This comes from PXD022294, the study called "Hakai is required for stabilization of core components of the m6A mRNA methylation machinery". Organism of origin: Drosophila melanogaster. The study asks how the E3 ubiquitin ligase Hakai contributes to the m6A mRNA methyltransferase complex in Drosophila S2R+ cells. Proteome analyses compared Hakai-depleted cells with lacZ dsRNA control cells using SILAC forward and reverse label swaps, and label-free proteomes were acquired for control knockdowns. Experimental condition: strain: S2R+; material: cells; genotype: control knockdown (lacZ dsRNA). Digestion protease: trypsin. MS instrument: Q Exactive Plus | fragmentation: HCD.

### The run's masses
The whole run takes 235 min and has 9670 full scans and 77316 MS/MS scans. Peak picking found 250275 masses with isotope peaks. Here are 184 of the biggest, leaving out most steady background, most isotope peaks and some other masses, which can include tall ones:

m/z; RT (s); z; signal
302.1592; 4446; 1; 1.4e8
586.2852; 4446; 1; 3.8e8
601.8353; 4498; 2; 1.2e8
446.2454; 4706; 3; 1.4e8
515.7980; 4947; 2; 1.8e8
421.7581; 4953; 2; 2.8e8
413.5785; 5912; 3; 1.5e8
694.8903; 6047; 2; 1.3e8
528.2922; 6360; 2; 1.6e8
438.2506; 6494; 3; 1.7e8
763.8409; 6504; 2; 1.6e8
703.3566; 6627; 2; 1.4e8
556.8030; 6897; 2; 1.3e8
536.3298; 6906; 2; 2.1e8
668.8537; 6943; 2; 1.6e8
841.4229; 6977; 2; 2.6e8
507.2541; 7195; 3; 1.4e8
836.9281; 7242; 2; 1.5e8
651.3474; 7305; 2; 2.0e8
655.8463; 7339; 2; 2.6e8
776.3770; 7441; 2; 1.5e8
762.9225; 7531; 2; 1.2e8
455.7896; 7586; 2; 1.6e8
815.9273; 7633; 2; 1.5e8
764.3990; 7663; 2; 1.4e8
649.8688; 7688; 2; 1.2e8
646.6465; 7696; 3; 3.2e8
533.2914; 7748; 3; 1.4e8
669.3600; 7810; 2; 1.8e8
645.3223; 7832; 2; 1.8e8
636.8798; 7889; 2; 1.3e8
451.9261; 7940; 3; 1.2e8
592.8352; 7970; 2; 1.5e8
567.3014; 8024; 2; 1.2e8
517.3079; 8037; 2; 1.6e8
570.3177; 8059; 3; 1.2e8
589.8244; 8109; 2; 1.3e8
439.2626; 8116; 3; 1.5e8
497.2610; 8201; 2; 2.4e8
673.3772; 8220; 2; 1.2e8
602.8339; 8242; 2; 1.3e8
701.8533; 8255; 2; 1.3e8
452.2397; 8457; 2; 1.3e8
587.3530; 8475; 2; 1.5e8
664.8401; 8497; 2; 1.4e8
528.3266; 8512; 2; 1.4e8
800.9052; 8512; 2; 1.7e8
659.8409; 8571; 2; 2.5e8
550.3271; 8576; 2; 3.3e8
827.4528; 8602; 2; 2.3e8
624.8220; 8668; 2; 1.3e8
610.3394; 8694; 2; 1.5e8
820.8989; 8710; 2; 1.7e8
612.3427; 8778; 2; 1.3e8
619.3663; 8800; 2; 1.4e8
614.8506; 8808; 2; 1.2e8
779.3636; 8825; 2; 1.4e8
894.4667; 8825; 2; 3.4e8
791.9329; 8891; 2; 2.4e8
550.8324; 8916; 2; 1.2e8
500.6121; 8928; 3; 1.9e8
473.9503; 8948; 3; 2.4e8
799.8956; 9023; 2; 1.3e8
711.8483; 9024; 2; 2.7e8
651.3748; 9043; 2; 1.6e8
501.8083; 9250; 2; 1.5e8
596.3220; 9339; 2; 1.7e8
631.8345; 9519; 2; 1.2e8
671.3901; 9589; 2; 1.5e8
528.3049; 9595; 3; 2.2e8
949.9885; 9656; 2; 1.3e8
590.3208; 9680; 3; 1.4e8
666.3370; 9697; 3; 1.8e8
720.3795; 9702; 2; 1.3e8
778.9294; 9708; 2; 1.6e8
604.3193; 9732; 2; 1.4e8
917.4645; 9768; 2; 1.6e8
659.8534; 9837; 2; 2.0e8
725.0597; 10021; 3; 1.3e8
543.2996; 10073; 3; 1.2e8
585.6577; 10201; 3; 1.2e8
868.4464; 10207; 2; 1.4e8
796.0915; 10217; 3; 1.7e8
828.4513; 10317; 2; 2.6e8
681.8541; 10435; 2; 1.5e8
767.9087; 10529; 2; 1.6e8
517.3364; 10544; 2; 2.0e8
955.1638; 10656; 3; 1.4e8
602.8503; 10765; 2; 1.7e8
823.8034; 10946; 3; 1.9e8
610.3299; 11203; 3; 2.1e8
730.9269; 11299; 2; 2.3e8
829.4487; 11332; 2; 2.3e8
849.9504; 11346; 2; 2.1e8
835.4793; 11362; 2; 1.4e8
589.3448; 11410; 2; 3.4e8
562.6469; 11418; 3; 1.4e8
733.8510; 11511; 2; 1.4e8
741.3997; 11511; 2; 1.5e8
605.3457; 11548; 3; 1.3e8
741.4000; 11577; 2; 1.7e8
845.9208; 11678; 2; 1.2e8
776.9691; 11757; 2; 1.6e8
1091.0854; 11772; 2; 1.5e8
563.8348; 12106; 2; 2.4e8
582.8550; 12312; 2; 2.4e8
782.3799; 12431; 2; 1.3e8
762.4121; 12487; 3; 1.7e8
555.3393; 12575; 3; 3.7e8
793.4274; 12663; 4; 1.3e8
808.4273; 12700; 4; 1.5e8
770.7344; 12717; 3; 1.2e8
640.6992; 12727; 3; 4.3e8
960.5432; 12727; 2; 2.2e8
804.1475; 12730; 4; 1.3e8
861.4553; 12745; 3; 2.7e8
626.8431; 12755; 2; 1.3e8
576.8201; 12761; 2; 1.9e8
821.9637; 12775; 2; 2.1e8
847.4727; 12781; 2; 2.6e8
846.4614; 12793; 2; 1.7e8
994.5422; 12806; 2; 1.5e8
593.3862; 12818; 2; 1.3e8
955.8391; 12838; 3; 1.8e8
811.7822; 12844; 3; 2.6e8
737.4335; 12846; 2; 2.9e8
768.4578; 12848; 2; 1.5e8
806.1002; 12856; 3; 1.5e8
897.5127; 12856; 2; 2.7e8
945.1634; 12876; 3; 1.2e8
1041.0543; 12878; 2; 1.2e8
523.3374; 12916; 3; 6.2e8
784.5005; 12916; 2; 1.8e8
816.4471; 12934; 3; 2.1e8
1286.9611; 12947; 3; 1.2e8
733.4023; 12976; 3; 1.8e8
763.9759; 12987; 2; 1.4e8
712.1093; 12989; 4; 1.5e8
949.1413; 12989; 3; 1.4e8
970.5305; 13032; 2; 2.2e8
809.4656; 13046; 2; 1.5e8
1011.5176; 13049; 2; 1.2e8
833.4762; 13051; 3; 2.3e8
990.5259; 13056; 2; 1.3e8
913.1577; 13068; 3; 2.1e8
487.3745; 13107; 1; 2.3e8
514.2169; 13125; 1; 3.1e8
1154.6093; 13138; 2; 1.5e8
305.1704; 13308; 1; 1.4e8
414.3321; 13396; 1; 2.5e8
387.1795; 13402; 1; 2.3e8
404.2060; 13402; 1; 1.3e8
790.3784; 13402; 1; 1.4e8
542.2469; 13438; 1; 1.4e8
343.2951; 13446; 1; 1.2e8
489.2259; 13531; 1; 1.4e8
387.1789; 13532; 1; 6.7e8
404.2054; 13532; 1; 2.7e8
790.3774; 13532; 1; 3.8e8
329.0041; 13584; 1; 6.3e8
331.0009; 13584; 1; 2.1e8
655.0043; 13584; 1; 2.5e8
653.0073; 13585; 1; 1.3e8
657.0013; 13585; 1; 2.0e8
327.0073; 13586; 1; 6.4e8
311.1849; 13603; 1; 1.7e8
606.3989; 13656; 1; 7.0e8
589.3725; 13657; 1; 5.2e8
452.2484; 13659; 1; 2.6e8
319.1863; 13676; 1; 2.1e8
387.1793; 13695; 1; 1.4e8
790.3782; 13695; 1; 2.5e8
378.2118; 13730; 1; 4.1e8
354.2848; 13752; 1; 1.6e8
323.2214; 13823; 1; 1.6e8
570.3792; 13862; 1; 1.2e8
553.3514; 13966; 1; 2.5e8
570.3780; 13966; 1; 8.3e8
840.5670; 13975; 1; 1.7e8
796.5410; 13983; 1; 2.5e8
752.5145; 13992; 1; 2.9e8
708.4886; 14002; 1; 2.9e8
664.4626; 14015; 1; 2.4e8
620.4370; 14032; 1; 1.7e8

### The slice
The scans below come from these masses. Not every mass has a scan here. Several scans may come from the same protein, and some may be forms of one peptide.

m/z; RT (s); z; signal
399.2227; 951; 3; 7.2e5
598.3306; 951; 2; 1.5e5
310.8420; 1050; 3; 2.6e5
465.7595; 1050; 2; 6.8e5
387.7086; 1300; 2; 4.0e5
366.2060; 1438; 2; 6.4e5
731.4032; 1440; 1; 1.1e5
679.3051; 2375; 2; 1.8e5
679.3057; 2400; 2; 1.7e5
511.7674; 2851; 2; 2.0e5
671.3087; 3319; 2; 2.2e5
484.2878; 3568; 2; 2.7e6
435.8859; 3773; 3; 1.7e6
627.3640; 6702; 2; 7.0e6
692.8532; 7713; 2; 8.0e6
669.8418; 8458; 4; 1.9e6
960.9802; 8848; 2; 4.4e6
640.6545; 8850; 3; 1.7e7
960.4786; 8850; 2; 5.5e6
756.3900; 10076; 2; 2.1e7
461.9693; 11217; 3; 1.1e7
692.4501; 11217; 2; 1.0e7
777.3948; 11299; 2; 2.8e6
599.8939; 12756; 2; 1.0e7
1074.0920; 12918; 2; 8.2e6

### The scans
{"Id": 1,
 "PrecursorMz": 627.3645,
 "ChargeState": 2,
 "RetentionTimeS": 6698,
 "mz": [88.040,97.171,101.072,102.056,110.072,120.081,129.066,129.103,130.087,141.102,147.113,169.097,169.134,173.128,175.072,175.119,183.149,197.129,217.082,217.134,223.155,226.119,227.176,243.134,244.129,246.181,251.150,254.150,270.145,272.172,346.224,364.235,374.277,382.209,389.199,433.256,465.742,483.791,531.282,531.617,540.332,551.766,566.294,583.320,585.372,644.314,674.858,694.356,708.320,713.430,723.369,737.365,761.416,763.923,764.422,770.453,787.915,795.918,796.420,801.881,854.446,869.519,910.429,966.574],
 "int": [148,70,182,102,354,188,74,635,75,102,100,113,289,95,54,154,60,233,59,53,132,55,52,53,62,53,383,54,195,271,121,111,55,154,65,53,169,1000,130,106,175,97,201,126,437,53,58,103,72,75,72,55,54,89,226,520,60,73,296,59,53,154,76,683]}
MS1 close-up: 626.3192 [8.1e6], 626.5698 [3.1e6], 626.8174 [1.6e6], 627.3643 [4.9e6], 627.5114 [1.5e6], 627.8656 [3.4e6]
Explained peaks: {"immonium Q": 101.072, "b2": 175.072, "y1": 175.119, "int(PVG)": 254.150, "b3-H2O": 270.145, "int(PVGQ)": 382.209, "y9++": 483.791, "y10++": 540.332, "y5": 585.372, "y6": 713.430, "y7": 770.453, "y8": 869.519, "y9": 966.574}
Top candidate: SSLPVGQPVLTR
Confidence: 99%
Probably co-isolated: HLLSDQTDPFNREPLTM(+15.99)DKVK, 4+, precursor 625.82. Ions: y1 147.113, y2 246.181, b2 251.150, b3 364.235, y3 374.277, b5 566.294, b6 694.356, b8 910.429

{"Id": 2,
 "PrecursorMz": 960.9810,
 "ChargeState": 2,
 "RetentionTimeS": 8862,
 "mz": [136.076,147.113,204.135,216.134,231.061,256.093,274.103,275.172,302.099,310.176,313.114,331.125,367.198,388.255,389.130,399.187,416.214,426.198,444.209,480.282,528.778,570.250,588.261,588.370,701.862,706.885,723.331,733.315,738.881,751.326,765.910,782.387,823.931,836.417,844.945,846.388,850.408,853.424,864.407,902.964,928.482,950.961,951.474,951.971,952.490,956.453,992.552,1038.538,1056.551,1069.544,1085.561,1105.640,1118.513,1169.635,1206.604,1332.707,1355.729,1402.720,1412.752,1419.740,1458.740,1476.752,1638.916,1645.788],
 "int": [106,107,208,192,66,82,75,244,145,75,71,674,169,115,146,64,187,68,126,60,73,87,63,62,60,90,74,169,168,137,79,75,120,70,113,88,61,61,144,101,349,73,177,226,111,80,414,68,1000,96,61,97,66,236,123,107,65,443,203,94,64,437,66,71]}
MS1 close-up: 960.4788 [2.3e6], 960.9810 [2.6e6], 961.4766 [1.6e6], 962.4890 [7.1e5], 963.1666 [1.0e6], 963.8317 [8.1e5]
Explained peaks: {"immonium Y": 136.076, "y1": 147.113, "y2": 204.135, "b3-H2O": 256.093, "b3": 274.103, "y3": 275.172, "b4-H2O": 313.114, "b4": 331.125, "y4": 388.255, "a5": 416.214, "b5-H2O": 426.198, "b5": 444.209, "y10++": 528.778, "b7-H2O": 570.250, "b7": 588.261, "y6": 588.370, "y13-NH3++": 701.862, "y14-CH4SO++": 706.885, "a8": 723.331, "b8-H2O": 733.315, "y14++": 738.881, "b8": 751.326, "y16++": 823.931, "a9": 836.417, "b9": 864.407, "y18++": 902.964, "precursor-CH4SO++": 928.482, "precursor-H2O++": 951.474, "precursor-NH3++": 951.971, "y10-CH4SO": 992.552, "y10-H2O": 1038.538, "y10": 1056.551, "y11-CH4SO": 1105.640, "y11": 1169.635, "y12": 1332.707, "y13-CH4SO": 1355.729, "y14-CH4SO": 1412.752, "y13": 1419.740, "y14-H2O": 1458.740, "y14": 1476.752, "b16": 1645.788}
Top candidate: DSAGIGSYLPSHM(+15.99)SLLAGK selected as M+1
Confidence: 95%

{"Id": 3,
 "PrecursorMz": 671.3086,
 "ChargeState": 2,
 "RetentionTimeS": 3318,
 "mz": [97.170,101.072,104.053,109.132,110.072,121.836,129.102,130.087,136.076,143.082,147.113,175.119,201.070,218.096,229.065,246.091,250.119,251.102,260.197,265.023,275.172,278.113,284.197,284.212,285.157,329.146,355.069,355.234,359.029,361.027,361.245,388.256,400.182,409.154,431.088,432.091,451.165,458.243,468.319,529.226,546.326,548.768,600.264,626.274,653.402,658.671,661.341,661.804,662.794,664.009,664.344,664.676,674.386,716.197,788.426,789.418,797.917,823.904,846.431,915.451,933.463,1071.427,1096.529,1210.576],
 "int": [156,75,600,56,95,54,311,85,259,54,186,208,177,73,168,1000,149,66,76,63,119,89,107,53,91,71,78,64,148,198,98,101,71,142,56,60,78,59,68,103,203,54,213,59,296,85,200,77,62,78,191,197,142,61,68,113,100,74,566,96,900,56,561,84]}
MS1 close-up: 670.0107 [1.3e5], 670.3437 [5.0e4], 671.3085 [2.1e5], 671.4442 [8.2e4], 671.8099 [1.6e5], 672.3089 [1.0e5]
Explained peaks: {"immonium Q": 101.072, "immonium M": 104.053, "y1-H2O": 129.102, "y1-NH3": 130.087, "immonium Y": 136.076, "y1": 147.113, "a2": 218.096, "b2-NH3": 229.065, "b2": 246.091, "int(NY-CO)": 250.119, "int(YS)": 251.102, "y2": 260.197, "int(NY)": 278.113, "y3": 361.245, "b3": 409.154, "y5": 546.326, "y10++": 548.768, "precursor-NH3++": 662.794, "y6": 674.386, "y7": 789.418, "y8": 846.431, "y9-H2O": 915.451, "y9": 933.463, "y10": 1096.529, "y11": 1210.576}
Top candidate: MNYSGDQGQTIK
Confidence: 99%

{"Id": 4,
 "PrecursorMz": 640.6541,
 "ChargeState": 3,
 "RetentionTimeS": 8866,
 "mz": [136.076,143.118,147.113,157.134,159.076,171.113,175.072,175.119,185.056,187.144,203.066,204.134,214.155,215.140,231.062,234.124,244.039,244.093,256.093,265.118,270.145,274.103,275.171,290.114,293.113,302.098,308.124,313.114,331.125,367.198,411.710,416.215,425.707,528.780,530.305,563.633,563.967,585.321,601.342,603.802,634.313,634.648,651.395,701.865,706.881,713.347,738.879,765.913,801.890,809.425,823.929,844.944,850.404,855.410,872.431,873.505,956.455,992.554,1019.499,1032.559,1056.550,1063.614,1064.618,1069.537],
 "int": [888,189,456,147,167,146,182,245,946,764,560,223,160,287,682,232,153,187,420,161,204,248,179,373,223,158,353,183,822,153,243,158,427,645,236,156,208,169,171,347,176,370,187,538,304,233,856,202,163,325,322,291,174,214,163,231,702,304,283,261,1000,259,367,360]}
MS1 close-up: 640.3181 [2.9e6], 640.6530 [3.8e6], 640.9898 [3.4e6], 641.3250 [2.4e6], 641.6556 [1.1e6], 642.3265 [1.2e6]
Explained peaks: {"immonium Y": 136.076, "int(GI-CO)": 143.118, "y1": 147.113, "int(SA)": 159.076, "int(GI)": 171.113, "a2": 175.072, "b2-H2O": 185.056, "b2": 203.066, "y2": 204.134, "b3-H2O": 256.093, "b3": 274.103, "y3": 275.171, "int(GSY-H2O)": 290.114, "int(GSY)": 308.124, "b4-H2O": 313.114, "b4": 331.125, "y10++": 528.780, "y11++": 585.321, "precursor-H2O+++": 634.648, "y14-CH4SO++": 706.881, "y14++": 738.879, "y16++": 823.929, "y10-CH4SO": 992.554, "y10": 1056.550}
Top candidate: DSAGIGSYLPSHM(+15.99)SLLAGK
Confidence: 98%

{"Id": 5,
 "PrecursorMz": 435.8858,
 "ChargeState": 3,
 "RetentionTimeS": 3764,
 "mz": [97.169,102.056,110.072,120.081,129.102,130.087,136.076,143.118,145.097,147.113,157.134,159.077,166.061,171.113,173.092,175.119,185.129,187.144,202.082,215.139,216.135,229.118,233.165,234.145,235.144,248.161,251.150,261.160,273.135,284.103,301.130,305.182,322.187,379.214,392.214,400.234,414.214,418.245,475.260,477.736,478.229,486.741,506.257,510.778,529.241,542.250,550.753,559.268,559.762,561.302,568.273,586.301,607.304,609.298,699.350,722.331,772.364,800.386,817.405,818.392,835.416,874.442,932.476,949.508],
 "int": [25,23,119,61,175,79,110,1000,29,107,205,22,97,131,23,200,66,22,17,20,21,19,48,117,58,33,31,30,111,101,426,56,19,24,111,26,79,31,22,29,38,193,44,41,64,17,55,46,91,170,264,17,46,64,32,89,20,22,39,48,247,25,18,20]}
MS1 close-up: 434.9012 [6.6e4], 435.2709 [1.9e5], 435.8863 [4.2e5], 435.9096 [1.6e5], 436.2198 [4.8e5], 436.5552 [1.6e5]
Explained peaks: {"immonium H": 110.072, "y1-H2O": 129.102, "y1-NH3": 130.087, "immonium Y": 136.076, "a2": 143.118, "y1": 147.113, "int(SA)": 159.077, "b2": 171.113, "int(NS)": 202.082, "y2-H2O": 216.135, "int(LD)": 229.118, "y2": 234.145, "int(HL)": 251.150, "int(YH-CO)": 273.135, "int(YH)": 301.130, "y3": 305.182, "y4": 392.214, "int(IYH)": 414.214, "y9-H2O++": 477.736, "y9-NH3++": 478.229, "y9++": 486.741, "y5": 506.257, "int(YHLD)": 529.241, "y10-H2O++": 559.268, "y10-NH3++": 559.762, "y10++": 568.273, "y6": 607.304, "b6": 699.350, "y7": 722.331, "b7": 800.386, "y8-H2O": 817.405, "y8-NH3": 818.392, "y8": 835.416}
Top candidate: GIYHLDTNSASK
Confidence: 99%

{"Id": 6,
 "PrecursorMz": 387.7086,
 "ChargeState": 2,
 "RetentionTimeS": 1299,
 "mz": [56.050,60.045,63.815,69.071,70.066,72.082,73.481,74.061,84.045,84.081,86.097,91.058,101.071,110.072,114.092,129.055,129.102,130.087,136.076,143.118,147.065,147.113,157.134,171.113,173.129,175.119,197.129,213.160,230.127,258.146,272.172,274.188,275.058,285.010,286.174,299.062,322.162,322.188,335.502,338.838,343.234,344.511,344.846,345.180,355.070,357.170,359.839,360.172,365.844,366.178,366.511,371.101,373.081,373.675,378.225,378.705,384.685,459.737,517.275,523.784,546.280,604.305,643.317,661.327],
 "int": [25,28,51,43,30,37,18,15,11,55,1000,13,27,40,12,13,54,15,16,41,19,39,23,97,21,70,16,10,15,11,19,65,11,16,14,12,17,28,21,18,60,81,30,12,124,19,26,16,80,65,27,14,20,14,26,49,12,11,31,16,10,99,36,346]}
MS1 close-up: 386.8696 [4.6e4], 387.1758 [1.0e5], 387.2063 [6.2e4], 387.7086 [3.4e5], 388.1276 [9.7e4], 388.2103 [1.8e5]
Explained peaks: {"immonium S": 60.045, "immonium V": 72.082, "immonium E-H2O": 84.045, "immonium L/I": 86.097, "a2": 143.118, "b2": 171.113, "y1": 175.119, "b3": 258.146, "y2": 274.188, "y6-H2O++": 322.162, "precursor-H2O++": 378.705, "y4": 517.275, "y5": 604.305, "y6-H2O": 643.317, "y6": 661.327}
Top candidate: IGSNEVR
Confidence: 99%

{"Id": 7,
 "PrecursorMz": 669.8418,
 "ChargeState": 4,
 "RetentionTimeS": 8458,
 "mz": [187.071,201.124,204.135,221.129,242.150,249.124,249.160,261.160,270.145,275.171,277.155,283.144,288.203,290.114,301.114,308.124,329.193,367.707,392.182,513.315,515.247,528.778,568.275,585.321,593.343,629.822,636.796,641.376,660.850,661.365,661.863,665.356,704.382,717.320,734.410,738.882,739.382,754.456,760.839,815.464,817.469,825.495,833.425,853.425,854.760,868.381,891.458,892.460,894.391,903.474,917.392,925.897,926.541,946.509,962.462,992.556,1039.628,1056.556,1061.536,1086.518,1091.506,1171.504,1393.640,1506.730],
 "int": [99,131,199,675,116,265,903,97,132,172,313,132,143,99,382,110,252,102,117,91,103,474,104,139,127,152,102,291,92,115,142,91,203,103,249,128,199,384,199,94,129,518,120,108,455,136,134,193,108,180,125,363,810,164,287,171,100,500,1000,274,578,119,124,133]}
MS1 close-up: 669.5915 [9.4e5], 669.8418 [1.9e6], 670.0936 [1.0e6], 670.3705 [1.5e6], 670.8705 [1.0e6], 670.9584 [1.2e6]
Explained peaks: {"y2": 204.135, "int(AGI)": 242.150, "y3": 275.171, "int(GSY-H2O)": 290.114, "int(GSY)": 308.124, "b10++": 515.247, "y10++": 528.778, "y11++": 585.321, "y14++": 738.882, "b7-NH3": 739.382, "b8-H2O": 853.425, "y25+++": 854.760, "precursor+++": 892.460, "b19-NH3++": 962.462, "y10-CH4SO": 992.556, "y10": 1056.556, "b11": 1086.518, "b15": 1506.730}
Top candidate: IGSNEVRDSAGIGSYLPSHM(+15.99)SLLAGK selected as M+1
Confidence: 90%

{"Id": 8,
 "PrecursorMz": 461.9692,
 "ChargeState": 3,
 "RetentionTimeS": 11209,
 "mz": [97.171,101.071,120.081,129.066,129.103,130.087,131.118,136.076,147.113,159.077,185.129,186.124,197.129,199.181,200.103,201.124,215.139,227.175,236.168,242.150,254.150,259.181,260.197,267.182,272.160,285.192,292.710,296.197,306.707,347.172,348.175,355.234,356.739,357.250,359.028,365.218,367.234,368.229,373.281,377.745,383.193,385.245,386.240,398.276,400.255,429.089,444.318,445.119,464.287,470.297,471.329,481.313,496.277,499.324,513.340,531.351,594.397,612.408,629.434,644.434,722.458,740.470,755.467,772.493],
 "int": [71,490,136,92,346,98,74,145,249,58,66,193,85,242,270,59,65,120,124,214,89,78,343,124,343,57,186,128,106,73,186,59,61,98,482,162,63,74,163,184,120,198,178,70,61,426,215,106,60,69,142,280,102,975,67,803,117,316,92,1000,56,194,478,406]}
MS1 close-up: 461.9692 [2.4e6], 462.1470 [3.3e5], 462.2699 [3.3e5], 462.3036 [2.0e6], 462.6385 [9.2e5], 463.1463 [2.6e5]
Explained peaks: {"immonium Q": 101.071, "y1-H2O": 129.103, "y1-NH3": 130.087, "y1": 147.113, "int(SA)": 159.077, "int(AL)": 185.129, "b2": 186.124, "int(TI-H2O)": 197.129, "int(IL-CO)": 199.181, "int(VT)": 201.124, "int(TI)": 215.139, "int(IL)": 227.175, "int(LQ)": 242.150, "int(LSA-H2O)": 254.150, "y2": 260.197, "b3-H2O": 267.182, "int(LSA)": 272.160, "b3": 285.192, "b6++": 306.707, "int(ILQ)": 355.234, "b4-H2O": 368.229, "y3": 373.281, "y7-H2O++": 377.745, "int(LSAL)": 385.245, "b4": 386.240, "y4": 444.318, "a5": 471.329, "b5-H2O": 481.313, "b5": 499.324, "y5-H2O": 513.340, "y5": 531.351, "b6-H2O": 594.397, "b6": 612.408, "y6": 644.434, "b7-H2O": 722.458, "b7": 740.470, "y7-NH3": 755.467, "y7": 772.493}
Top candidate: GKVTILQLSALLK
Confidence: 99%

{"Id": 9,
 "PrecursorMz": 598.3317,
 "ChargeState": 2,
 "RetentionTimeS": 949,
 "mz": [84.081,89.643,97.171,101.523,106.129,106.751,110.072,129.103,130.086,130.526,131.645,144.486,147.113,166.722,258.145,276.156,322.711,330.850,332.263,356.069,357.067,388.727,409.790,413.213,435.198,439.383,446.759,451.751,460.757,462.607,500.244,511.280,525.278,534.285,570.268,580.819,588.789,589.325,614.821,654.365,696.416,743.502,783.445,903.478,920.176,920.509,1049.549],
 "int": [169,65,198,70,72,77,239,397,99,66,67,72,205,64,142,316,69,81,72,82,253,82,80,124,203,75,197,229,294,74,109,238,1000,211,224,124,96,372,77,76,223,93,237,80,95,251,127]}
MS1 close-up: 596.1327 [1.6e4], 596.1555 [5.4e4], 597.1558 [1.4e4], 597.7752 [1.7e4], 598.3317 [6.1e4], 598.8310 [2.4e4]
Explained peaks: {"immonium K-NH3": 84.081, "immonium H": 110.072, "y1-H2O": 129.103, "y1-NH3": 130.086, "y1": 147.113, "y2-H2O": 258.145, "y2": 276.156, "y3": 413.213, "b8-H2O++": 451.751, "b8++": 460.757, "y4": 500.244, "y9-H2O++": 511.280, "b9++": 525.278, "precursor-H2O++": 589.325, "b6": 696.416, "b7": 783.445, "b8-NH3": 903.478, "b8": 920.509, "b9": 1049.549}
Top candidate: RQQLAVSHEK
Confidence: 90%

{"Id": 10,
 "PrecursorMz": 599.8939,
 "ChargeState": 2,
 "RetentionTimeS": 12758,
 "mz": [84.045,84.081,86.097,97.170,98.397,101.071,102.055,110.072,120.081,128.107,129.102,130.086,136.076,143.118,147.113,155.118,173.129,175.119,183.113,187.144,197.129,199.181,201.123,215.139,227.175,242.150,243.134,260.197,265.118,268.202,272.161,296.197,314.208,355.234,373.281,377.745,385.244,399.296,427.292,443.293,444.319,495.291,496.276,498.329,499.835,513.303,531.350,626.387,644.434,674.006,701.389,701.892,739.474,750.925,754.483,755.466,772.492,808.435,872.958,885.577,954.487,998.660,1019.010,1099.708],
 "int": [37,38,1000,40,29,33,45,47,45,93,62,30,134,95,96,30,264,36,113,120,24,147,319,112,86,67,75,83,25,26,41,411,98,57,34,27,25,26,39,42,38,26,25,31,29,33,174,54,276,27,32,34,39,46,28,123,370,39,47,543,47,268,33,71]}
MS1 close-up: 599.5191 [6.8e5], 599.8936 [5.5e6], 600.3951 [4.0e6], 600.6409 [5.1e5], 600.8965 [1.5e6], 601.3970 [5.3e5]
Compared with scan 8, this peptide measures about 185.11 Da lighter. The peaks in common include scan 8's y1, y2, y3, y4, y5, y6 and y7. Moved by the same mass: that scan's b4 to 201.123 (b2 here), b5 to 314.208 (b3 here), b6 to 427.292 (b4 here).
Explained peaks: {"immonium Q-NH3": 84.045, "immonium K-NH3": 84.081, "immonium L/I": 86.097, "immonium Q": 101.071, "y1-H2O": 129.102, "y1-NH3": 130.086, "y1": 147.113, "a2": 173.129, "b2-H2O": 183.113, "int(TI-CO)": 187.144, "int(TI-H2O)": 197.129, "int(IL-CO)": 199.181, "b2": 201.123, "int(TI)": 215.139, "int(IL)": 227.175, "int(LQ)": 242.150, "y2": 260.197, "int(LSA)": 272.161, "b3-H2O": 296.197, "b3": 314.208, "int(ILQ)": 355.234, "y3": 373.281, "y7-H2O++": 377.745, "int(LSAL)": 385.244, "a4": 399.296, "b4": 427.292, "y8++": 443.293, "y4": 444.319, "y9++": 499.835, "y5": 531.350, "y6": 644.434, "y7-H2O": 754.483, "b7": 755.466, "y7": 772.492, "y8": 885.577, "y9": 998.660, "y10": 1099.708}
Top candidate: VTILQLSALLK
Confidence: 99%

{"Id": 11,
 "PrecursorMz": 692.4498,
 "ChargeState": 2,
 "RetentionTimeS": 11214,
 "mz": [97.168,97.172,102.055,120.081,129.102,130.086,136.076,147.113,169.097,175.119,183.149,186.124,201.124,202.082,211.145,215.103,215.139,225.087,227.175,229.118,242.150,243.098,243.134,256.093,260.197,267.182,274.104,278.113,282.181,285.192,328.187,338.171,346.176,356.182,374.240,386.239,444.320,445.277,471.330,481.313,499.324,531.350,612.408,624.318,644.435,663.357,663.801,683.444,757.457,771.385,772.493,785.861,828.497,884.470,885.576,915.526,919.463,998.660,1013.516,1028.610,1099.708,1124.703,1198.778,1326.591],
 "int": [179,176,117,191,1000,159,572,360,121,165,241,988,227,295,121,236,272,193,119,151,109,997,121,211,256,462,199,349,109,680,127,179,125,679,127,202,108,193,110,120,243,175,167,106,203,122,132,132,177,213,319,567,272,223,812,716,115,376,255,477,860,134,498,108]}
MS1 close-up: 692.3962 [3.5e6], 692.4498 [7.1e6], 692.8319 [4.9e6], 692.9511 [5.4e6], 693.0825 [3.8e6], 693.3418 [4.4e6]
The same neutral mass as scan 8, at another charge and at about the same time. The peaks in common include scan 8's b5, b6, y1, y2, y4, y5, y6 and y7.
Explained peaks: {"y1-H2O": 129.102, "y1-NH3": 130.086, "y1": 147.113, "b2-NH3": 169.097, "b2": 186.124, "y2": 260.197, "b3-H2O": 267.182, "b3": 285.192, "b4": 386.239, "y4": 444.320, "a5": 471.330, "b5-H2O": 481.313, "b5": 499.324, "y5": 531.350, "b6": 612.408, "y6": 644.435, "precursor-H2O++": 683.444, "y7": 772.493, "y8": 885.576, "y9": 998.660, "y10": 1099.708, "b11": 1124.703, "y11": 1198.778}
Top candidate: GKVTILQLSALLK
Confidence: 99%
Probably co-isolated: GTDVELFQFMAK, 2+, precursor 693.34. Ions: b3 274.104, y5 624.318, y6 771.385, y7 884.470, y8 1013.516

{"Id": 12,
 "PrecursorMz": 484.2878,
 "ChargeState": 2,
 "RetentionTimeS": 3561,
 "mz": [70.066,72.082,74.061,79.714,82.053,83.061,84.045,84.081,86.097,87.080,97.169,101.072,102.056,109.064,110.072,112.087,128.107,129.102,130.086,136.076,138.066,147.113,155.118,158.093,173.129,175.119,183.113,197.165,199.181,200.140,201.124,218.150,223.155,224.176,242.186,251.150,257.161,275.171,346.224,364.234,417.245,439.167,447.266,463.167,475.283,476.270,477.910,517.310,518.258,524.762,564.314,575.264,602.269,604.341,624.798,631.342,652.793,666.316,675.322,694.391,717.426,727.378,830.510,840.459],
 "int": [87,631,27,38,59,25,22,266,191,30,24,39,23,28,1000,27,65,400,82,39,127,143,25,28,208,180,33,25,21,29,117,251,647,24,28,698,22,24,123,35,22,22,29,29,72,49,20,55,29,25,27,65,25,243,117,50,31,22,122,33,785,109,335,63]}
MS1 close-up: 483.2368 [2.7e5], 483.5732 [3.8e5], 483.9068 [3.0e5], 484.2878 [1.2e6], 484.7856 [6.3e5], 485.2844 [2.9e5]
Explained peaks: {"immonium V": 72.082, "immonium L/I": 86.097, "immonium H": 110.072, "immonium R-NH3": 112.087, "y1-NH3": 158.093, "int(LS-CO)": 173.129, "y1": 175.119, "int(LS-H2O)": 183.113, "int(LS)": 201.124, "a2": 223.155, "b2": 251.150, "y2-NH3": 257.161, "b3-H2O": 346.224, "b3": 364.234, "precursor-H2O++": 475.283, "y5": 517.310, "y6": 604.341, "b7": 694.391, "y7": 717.426, "y8": 830.510}
Top candidate: HLLSSGVVR
Confidence: 99%
Probably co-isolated: KLYFAAQK, 2+, precursor 484.78. Ions: y1 147.113, b2 242.186, y2 275.171, y4 417.245, y5 564.314, y6 727.378, y7 840.459

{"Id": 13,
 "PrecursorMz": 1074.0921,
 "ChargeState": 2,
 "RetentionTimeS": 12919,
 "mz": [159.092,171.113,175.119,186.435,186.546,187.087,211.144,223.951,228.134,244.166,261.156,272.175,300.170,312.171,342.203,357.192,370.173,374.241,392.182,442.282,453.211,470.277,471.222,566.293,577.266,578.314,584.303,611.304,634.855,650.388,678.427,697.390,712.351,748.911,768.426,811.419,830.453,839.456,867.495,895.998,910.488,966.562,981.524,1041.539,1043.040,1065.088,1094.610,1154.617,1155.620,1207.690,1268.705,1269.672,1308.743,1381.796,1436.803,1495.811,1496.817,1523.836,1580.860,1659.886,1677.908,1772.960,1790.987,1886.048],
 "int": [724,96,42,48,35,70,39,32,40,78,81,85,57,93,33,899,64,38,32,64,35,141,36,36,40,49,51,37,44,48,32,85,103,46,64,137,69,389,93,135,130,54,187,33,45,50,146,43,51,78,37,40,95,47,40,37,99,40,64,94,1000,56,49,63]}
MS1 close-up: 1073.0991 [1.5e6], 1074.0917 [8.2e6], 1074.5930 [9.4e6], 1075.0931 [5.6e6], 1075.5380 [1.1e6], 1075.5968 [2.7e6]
Explained peaks: {"immonium W": 159.092, "b2": 171.113, "int(LP)": 211.144, "int(WL-CO)": 272.175, "int(WL)": 300.170, "b3": 357.192, "int(PGSQ)": 370.173, "a4": 442.282, "b4": 470.277, "int(PGSQT)": 471.222, "int(PGSQTL)": 584.303, "y5": 611.304, "y6": 712.351, "y7": 811.419, "y16-H2O++": 830.453, "y17++": 895.998, "y8": 910.488, "y9": 981.524, "precursor-H2O++": 1065.088, "y10": 1094.610, "y11": 1207.690, "y12": 1308.743, "y13": 1436.803, "y14": 1523.836, "y15": 1580.860, "y16-H2O": 1659.886, "y16": 1677.908, "y17": 1790.987}
Top candidate: AVWLPGSQTLLAVVTSDYVK
Confidence: 99%

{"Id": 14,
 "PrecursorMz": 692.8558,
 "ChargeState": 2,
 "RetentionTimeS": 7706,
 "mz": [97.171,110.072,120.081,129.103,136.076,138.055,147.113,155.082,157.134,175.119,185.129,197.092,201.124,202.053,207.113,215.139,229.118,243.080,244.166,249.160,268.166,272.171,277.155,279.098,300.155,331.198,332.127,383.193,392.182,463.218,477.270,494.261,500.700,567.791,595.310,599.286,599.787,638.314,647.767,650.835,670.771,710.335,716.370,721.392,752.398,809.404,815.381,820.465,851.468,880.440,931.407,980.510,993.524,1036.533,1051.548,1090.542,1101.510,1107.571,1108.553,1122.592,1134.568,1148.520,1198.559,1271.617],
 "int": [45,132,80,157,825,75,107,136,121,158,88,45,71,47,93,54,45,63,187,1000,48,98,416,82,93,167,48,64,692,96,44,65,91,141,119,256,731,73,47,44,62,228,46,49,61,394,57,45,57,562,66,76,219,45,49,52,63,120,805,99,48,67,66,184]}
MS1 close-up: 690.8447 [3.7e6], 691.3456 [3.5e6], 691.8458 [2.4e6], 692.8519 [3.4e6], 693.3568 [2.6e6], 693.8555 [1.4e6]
Explained peaks: {"y1-H2O": 129.103, "immonium Y": 136.076, "y1": 147.113, "int(LA-CO)": 157.134, "int(LA)": 185.129, "int(DL-CO)": 201.124, "int(DL)": 229.118, "y2": 244.166, "a2": 249.160, "b2": 277.155, "int(YD)": 279.098, "int(DLA)": 300.155, "y3": 331.198, "b3": 392.182, "int(YDLA)": 463.218, "y4": 494.261, "y5": 595.310, "y6": 710.335, "y7": 809.404, "y8": 880.440, "y9": 993.524, "y10-H2O": 1090.542, "y10": 1108.553, "y11": 1271.617}
Top candidate: IYDLAVDTYSPK
Confidence: 99%

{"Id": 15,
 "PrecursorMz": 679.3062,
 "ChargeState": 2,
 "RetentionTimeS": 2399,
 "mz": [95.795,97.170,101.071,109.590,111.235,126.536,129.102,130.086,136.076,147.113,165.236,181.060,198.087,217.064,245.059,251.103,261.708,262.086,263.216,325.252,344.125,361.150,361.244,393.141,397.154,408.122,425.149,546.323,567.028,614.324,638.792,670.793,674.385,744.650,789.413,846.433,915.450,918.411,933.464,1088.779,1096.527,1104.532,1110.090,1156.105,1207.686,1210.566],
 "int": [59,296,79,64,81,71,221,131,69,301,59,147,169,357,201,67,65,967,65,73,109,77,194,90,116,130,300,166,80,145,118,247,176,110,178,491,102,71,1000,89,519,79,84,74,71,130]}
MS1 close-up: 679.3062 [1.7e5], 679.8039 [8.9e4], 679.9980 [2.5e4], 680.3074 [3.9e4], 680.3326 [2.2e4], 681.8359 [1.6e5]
Against scan 3, the neutral mass is about 16.00 Da heavier. Shared peaks include that scan's y3, y5, y6, y7, y8, y9, y10 and y11. Shifted by that mass: that scan's b2 to 262.086, b3 to 425.149.
Explained peaks: {"immonium Q": 101.071, "y1-H2O": 129.102, "y1-NH3": 130.086, "immonium Y": 136.076, "y1": 147.113, "b2-CH4SO": 198.087, "b2-NH3": 245.059, "int(YS)": 251.103, "b2": 262.086, "b3-CH4SO": 361.150, "y3": 361.244, "a3": 397.154, "b3-NH3": 408.122, "b3": 425.149, "y5": 546.323, "precursor-NH3++": 670.793, "y6": 674.385, "y7": 789.413, "y8": 846.433, "y9-H2O": 915.450, "y9": 933.464, "y10": 1096.527, "y11": 1210.566}
Top candidate: M(+15.99)NYSGDQGQTIK
Confidence: 99%

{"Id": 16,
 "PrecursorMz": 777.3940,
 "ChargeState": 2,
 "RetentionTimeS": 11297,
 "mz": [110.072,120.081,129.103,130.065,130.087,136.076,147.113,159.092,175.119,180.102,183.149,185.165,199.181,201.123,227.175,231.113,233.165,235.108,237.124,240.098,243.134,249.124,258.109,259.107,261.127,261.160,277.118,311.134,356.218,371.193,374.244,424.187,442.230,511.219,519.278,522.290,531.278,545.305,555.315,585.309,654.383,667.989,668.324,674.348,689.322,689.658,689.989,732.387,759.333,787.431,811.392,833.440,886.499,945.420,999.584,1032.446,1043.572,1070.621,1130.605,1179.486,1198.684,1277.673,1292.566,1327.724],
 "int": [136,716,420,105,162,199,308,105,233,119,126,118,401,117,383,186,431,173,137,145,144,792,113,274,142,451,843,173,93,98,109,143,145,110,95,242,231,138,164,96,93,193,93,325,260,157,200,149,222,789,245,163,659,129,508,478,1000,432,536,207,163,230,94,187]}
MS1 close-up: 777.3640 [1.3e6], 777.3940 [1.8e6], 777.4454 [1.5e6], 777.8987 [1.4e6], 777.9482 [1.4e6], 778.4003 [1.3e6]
Explained peaks: {"immonium F": 120.081, "y1-H2O": 129.103, "y1-NH3": 130.087, "y1": 147.113, "a2": 249.124, "b2-H2O": 259.107, "b2": 277.118, "b3": 424.187, "b4": 511.219, "y5": 519.278, "y10++": 522.290, "y7": 732.387, "y8": 833.440, "y10": 1043.572, "y11": 1130.605, "y12": 1277.673}
Top candidate: (+42.01)-SFFSPLTNVSEGVK
Confidence: 85%

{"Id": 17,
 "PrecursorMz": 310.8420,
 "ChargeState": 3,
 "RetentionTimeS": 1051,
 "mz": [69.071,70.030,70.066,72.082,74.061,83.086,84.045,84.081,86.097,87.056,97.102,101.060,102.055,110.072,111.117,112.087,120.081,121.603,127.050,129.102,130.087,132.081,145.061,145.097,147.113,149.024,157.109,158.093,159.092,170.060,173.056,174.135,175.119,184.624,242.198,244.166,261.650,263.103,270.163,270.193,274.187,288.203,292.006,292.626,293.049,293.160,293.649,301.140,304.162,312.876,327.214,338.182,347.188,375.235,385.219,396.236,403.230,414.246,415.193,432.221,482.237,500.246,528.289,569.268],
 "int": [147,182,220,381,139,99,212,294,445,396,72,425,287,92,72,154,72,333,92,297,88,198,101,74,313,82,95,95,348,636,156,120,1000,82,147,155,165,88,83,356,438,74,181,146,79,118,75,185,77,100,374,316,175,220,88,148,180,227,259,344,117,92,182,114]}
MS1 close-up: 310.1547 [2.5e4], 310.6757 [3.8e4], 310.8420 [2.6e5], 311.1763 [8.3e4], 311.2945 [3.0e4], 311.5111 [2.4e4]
Against scan 6, the neutral mass is about 156.10 Da heavier. Recurring here: that scan's y1 and y2. Moved by the same mass: that scan's b2 to 327.214 (b3 here), b3 to 414.246 (b4 here).
Explained peaks: {"immonium V": 72.082, "immonium E-H2O": 84.045, "immonium L/I": 86.097, "immonium N": 87.056, "immonium E": 102.055, "immonium R-NH3": 112.087, "y1-H2O": 157.109, "y1-NH3": 158.093, "y1": 175.119, "a2": 242.198, "b2": 270.193, "y2": 274.187, "y5-H2O++": 293.649, "b3": 327.214, "y3-H2O": 385.219, "b4-H2O": 396.236, "y3": 403.230, "b4": 414.246, "y4-NH3": 500.246, "b5": 528.289}
Top candidate: RIGSNEVR
Confidence: 99%

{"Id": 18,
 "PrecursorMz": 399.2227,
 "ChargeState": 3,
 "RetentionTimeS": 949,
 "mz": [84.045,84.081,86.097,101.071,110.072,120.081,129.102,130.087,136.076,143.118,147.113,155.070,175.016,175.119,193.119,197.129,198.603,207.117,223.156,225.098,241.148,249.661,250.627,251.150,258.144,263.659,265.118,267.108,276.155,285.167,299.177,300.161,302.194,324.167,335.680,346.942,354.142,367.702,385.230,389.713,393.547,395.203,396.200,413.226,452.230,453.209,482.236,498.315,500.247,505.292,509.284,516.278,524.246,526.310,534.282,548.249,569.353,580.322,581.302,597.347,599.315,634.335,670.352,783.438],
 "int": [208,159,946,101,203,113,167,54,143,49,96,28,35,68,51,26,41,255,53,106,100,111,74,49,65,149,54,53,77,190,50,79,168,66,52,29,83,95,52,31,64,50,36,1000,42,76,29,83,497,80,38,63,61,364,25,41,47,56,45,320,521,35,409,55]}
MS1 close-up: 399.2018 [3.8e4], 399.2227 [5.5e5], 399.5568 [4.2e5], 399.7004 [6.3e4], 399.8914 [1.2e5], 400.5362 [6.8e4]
Same neutral mass as scan 9, in a different charge state and at about the same time. Recurring here: that scan's y1, y2 and y4.
Explained peaks: {"immonium E-H2O": 84.045, "immonium K-NH3": 84.081, "immonium L/I": 86.097, "immonium Q": 101.071, "immonium H": 110.072, "y1-H2O": 129.102, "y1-NH3": 130.087, "y1": 147.113, "b3-NH3++": 198.603, "b3++": 207.117, "int(SH)": 225.098, "y4++": 250.627, "y2-H2O": 258.144, "b4++": 263.659, "int(HE)": 267.108, "y2": 276.155, "b2": 285.167, "b5++": 299.177, "y5++": 300.161, "int(VSH)": 324.167, "y6++": 335.680, "int(SHE)": 354.142, "a3": 385.230, "precursor-NH3+++": 393.547, "y3-H2O": 395.203, "b3-NH3": 396.200, "b3": 413.226, "int(VSHE)": 453.209, "y4-H2O": 482.236, "a4": 498.315, "y4": 500.247, "b4-NH3": 509.284, "b9-H2O++": 516.278, "b4": 526.310, "a5": 569.353, "b5-NH3": 580.322, "y5-H2O": 581.302, "b5": 597.347, "y5": 599.315, "y6": 670.352}
Top candidate: RQQLAVSHEK
Confidence: 99%

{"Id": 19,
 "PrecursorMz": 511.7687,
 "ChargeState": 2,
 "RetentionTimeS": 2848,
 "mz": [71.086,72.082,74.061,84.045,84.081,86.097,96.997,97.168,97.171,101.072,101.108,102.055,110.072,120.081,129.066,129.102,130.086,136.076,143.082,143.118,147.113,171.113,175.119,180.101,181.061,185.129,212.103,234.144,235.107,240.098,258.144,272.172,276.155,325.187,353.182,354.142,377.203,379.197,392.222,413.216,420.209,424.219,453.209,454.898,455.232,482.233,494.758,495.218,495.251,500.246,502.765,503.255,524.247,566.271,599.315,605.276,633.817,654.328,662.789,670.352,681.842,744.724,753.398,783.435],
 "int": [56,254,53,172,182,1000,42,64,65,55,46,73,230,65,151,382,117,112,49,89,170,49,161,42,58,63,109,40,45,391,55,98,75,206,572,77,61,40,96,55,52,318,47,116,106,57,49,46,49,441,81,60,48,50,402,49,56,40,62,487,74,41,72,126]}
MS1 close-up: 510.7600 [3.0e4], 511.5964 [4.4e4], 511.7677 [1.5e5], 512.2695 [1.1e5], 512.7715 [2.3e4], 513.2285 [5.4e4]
Relative to scan 18, the neutral mass is about 173.12 Da lighter. Recurring here: that scan's y1, y2, y4, y5 and y6. Shifted by that mass: scan 18's b3 to 240.098 (b2 here), b4 to 353.182 (b3 here), b5 to 424.219 (b4 here).
Explained peaks: {"immonium V": 72.082, "a1": 84.045, "immonium K-NH3": 84.081, "immonium L/I": 86.097, "immonium Q": 101.072, "immonium K": 101.108, "immonium E": 102.055, "immonium H": 110.072, "y1-H2O": 129.102, "y1-NH3": 130.086, "int(AV-CO)": 143.118, "y1": 147.113, "int(AV)": 171.113, "int(LA)": 185.129, "a2": 212.103, "b2": 240.098, "y2-H2O": 258.144, "y2": 276.155, "a3": 325.187, "b3": 353.182, "int(SHE)": 354.142, "y7++": 392.222, "y3": 413.216, "b4": 424.219, "int(VSHE)": 453.209, "y4-H2O": 482.233, "y4": 500.246, "precursor-H2O++": 502.765, "precursor-NH3++": 503.255, "y5": 599.315, "y6": 670.352, "y7": 783.435}
Top candidate: (-17.03)-QQLAVSHEK
Confidence: 99%

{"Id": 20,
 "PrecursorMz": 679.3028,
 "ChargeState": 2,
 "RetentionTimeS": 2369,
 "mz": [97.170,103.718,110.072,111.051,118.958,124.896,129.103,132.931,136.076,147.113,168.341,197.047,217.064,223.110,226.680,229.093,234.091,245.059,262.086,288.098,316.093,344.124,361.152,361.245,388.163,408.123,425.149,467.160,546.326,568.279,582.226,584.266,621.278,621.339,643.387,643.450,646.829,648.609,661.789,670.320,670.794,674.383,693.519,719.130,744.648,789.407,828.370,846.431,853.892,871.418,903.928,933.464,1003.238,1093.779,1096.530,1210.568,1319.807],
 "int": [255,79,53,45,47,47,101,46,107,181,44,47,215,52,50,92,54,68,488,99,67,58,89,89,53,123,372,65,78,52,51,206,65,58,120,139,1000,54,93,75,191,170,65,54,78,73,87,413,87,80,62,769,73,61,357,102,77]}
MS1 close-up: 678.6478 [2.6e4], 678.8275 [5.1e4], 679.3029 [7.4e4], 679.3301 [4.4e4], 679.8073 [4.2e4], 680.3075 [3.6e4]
The same precursor as scan 15. The peaks in common include scan 15's y3, y5, y6, y7, y8, y9, y10 and y11.
Explained peaks: {"y1-H2O": 129.103, "immonium Y": 136.076, "y1": 147.113, "a2": 234.091, "b2-NH3": 245.059, "b2": 262.086, "b3-CH4SO": 361.152, "y3": 361.245, "b3-NH3": 408.123, "b3": 425.149, "y5": 546.326, "precursor-NH3++": 670.794, "y6": 674.383, "y7": 789.407, "y8": 846.431, "y9": 933.464, "y10": 1096.530, "y11": 1210.568}
Top candidate: M(+15.99)NYSGDQGQTIK
Confidence: 99%

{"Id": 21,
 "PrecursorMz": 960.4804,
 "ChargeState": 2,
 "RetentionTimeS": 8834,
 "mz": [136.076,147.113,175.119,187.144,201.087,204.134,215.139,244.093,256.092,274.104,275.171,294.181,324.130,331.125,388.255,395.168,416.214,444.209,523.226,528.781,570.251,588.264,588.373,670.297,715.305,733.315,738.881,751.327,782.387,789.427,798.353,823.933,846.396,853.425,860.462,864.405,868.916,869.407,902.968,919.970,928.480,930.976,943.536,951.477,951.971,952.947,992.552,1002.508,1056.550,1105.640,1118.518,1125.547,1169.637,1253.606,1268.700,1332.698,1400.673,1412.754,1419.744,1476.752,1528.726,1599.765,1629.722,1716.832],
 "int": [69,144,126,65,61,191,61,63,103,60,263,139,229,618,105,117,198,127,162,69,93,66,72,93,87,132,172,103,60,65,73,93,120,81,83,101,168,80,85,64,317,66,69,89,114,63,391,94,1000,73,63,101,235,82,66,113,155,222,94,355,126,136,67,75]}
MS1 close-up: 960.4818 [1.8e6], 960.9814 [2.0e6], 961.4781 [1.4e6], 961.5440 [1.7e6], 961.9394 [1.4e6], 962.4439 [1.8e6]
Same neutral mass as scan 4, at another charge. Shared peaks include scan 4's b4, y1, y2, y3, y10, y10++, y14++ and y16++.
Explained peaks: {"immonium Y": 136.076, "y1": 147.113, "y2": 204.134, "b3-H2O": 256.092, "b3": 274.104, "y3": 275.171, "b4": 331.125, "y4": 388.255, "a5": 416.214, "b5": 444.209, "y10++": 528.781, "b7-H2O": 570.251, "b7": 588.264, "y6": 588.373, "b8-H2O": 733.315, "y14++": 738.881, "b8": 751.327, "y16++": 823.933, "b9-H2O": 846.396, "b9": 864.405, "y18++": 902.968, "precursor-CH4SO++": 928.480, "precursor-H2O++": 951.477, "precursor-NH3++": 951.971, "y10-CH4SO": 992.552, "y10": 1056.550, "y11-CH4SO": 1105.640, "y11": 1169.637, "y12-CH4SO": 1268.700, "y12": 1332.698, "y14-CH4SO": 1412.754, "y13": 1419.744, "y14": 1476.752, "b17": 1716.832}
Top candidate: DSAGIGSYLPSHM(+15.99)SLLAGK
Confidence: 99%

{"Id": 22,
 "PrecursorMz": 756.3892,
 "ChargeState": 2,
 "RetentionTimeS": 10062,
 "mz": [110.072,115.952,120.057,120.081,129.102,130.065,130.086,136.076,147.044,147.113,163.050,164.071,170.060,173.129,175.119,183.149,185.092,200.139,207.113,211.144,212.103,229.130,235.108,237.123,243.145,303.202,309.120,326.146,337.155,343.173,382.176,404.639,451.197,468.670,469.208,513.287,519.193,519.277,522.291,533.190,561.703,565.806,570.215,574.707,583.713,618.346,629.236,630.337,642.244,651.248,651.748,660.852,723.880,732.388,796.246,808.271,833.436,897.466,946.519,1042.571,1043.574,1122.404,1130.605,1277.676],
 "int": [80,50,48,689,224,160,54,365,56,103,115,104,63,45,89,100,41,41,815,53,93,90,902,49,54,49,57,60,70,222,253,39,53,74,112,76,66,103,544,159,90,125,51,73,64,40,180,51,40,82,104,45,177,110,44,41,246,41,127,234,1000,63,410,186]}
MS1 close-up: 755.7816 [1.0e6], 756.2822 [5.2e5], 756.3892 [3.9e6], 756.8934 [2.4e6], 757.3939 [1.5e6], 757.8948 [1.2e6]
Compared with scan 16, this peptide measures about 42.01 Da lighter. Shared peaks include scan 16's y1, y5, y7, y8, y10, y10++, y11 and y12. Shifted by that mass: scan 16's b2 to 235.108, b3 to 382.176, b4 to 469.208.
Explained peaks: {"immonium F": 120.081, "y1-H2O": 129.102, "y1-NH3": 130.086, "y1": 147.113, "int(PL-CO)": 183.149, "int(SP)": 185.092, "a2": 207.113, "int(PL)": 211.144, "b2": 235.108, "y3": 303.202, "b3": 382.176, "b4-H2O": 451.197, "b4": 469.208, "y10-H2O++": 513.287, "y5": 519.277, "y10++": 522.291, "y11++": 565.806, "y6": 618.346, "y12-H2O++": 630.337, "y7": 732.388, "y8": 833.436, "y9": 946.519, "y10": 1043.574, "y11": 1130.605, "y12": 1277.676}
Top candidate: SFFSPLTNVSEGVK
Confidence: 99%

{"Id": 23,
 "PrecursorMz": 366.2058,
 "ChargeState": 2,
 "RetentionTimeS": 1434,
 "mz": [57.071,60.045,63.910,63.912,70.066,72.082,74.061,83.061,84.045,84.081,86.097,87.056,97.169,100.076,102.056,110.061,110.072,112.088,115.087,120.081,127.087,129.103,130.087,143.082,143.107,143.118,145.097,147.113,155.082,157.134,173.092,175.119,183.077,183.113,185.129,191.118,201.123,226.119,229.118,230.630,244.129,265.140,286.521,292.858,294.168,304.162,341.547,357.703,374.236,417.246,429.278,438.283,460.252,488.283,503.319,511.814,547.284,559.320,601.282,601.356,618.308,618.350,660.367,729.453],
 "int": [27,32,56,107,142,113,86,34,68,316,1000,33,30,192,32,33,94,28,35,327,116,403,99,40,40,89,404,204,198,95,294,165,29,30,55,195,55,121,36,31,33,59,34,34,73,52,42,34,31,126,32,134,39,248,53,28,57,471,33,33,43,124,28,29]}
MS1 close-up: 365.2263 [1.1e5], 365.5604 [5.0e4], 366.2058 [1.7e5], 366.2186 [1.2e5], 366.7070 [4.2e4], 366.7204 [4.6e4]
Explained peaks: {"immonium T": 74.061, "immonium E-H2O": 84.045, "immonium L/I": 86.097, "immonium E": 102.056, "immonium R-NH3": 112.088, "int(AA-CO)": 115.087, "int(AA)": 143.082, "a2": 145.097, "b2-H2O": 155.082, "int(AL-CO)": 157.134, "b2": 173.092, "y1": 175.119, "int(AL)": 185.129, "b3-H2O": 226.119, "b3": 244.129, "y2": 304.162, "y3": 417.246, "y4": 488.283, "y5": 559.320, "y6": 660.367}
Top candidate: ATAALER
Confidence: 90%

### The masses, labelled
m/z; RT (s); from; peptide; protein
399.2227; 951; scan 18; RQQLAVSHEK; poe
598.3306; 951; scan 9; RQQLAVSHEK; poe
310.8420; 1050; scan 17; RIGSNEVR; poe
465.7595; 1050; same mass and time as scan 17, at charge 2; RIGSNEVR; poe
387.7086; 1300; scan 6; IGSNEVR; poe
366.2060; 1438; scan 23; ATAALER; poe
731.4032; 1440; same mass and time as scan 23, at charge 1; ATAALER; poe
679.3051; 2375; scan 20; M(+15.99)NYSGDQGQTIK; poe
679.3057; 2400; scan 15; M(+15.99)NYSGDQGQTIK; poe
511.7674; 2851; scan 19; (-17.03)-QQLAVSHEK; poe
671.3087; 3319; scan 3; MNYSGDQGQTIK; poe
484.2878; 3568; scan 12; HLLSSGVVR; poe
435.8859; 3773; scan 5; GIYHLDTNSASK; poe
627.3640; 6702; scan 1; SSLPVGQPVLTR; poe
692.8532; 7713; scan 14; IYDLAVDTYSPK; poe
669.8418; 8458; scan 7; IGSNEVRDSAGIGSYLPSHM(+15.99)SLLAGK selected as M+1; poe
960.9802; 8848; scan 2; DSAGIGSYLPSHM(+15.99)SLLAGK selected as M+1; poe
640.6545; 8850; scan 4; DSAGIGSYLPSHM(+15.99)SLLAGK; poe
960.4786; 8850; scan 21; DSAGIGSYLPSHM(+15.99)SLLAGK; poe
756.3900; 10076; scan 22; SFFSPLTNVSEGVK; poe
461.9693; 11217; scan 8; GKVTILQLSALLK; poe
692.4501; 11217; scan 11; GKVTILQLSALLK; poe
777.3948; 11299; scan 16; (+42.01)-SFFSPLTNVSEGVK; poe
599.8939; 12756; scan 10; VTILQLSALLK; poe
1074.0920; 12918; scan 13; AVWLPGSQTLLAVVTSDYVK; poe

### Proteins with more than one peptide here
- Scans 1, 2, 3, 4, 5, 6, 7, 8, 9, 10, 11, 12, 13, 14, 15, 16, 17, 18, 19, 20, 21, 22 and 23: 16 peptides of Protein purity of essence (poe, Q9VLT5). These scans cover residues 1864-1890, 1893-1904, 1967-1973, 2004-2024, 2038-2060, 2134-2165 and 2259-2284 of its 5322 residues.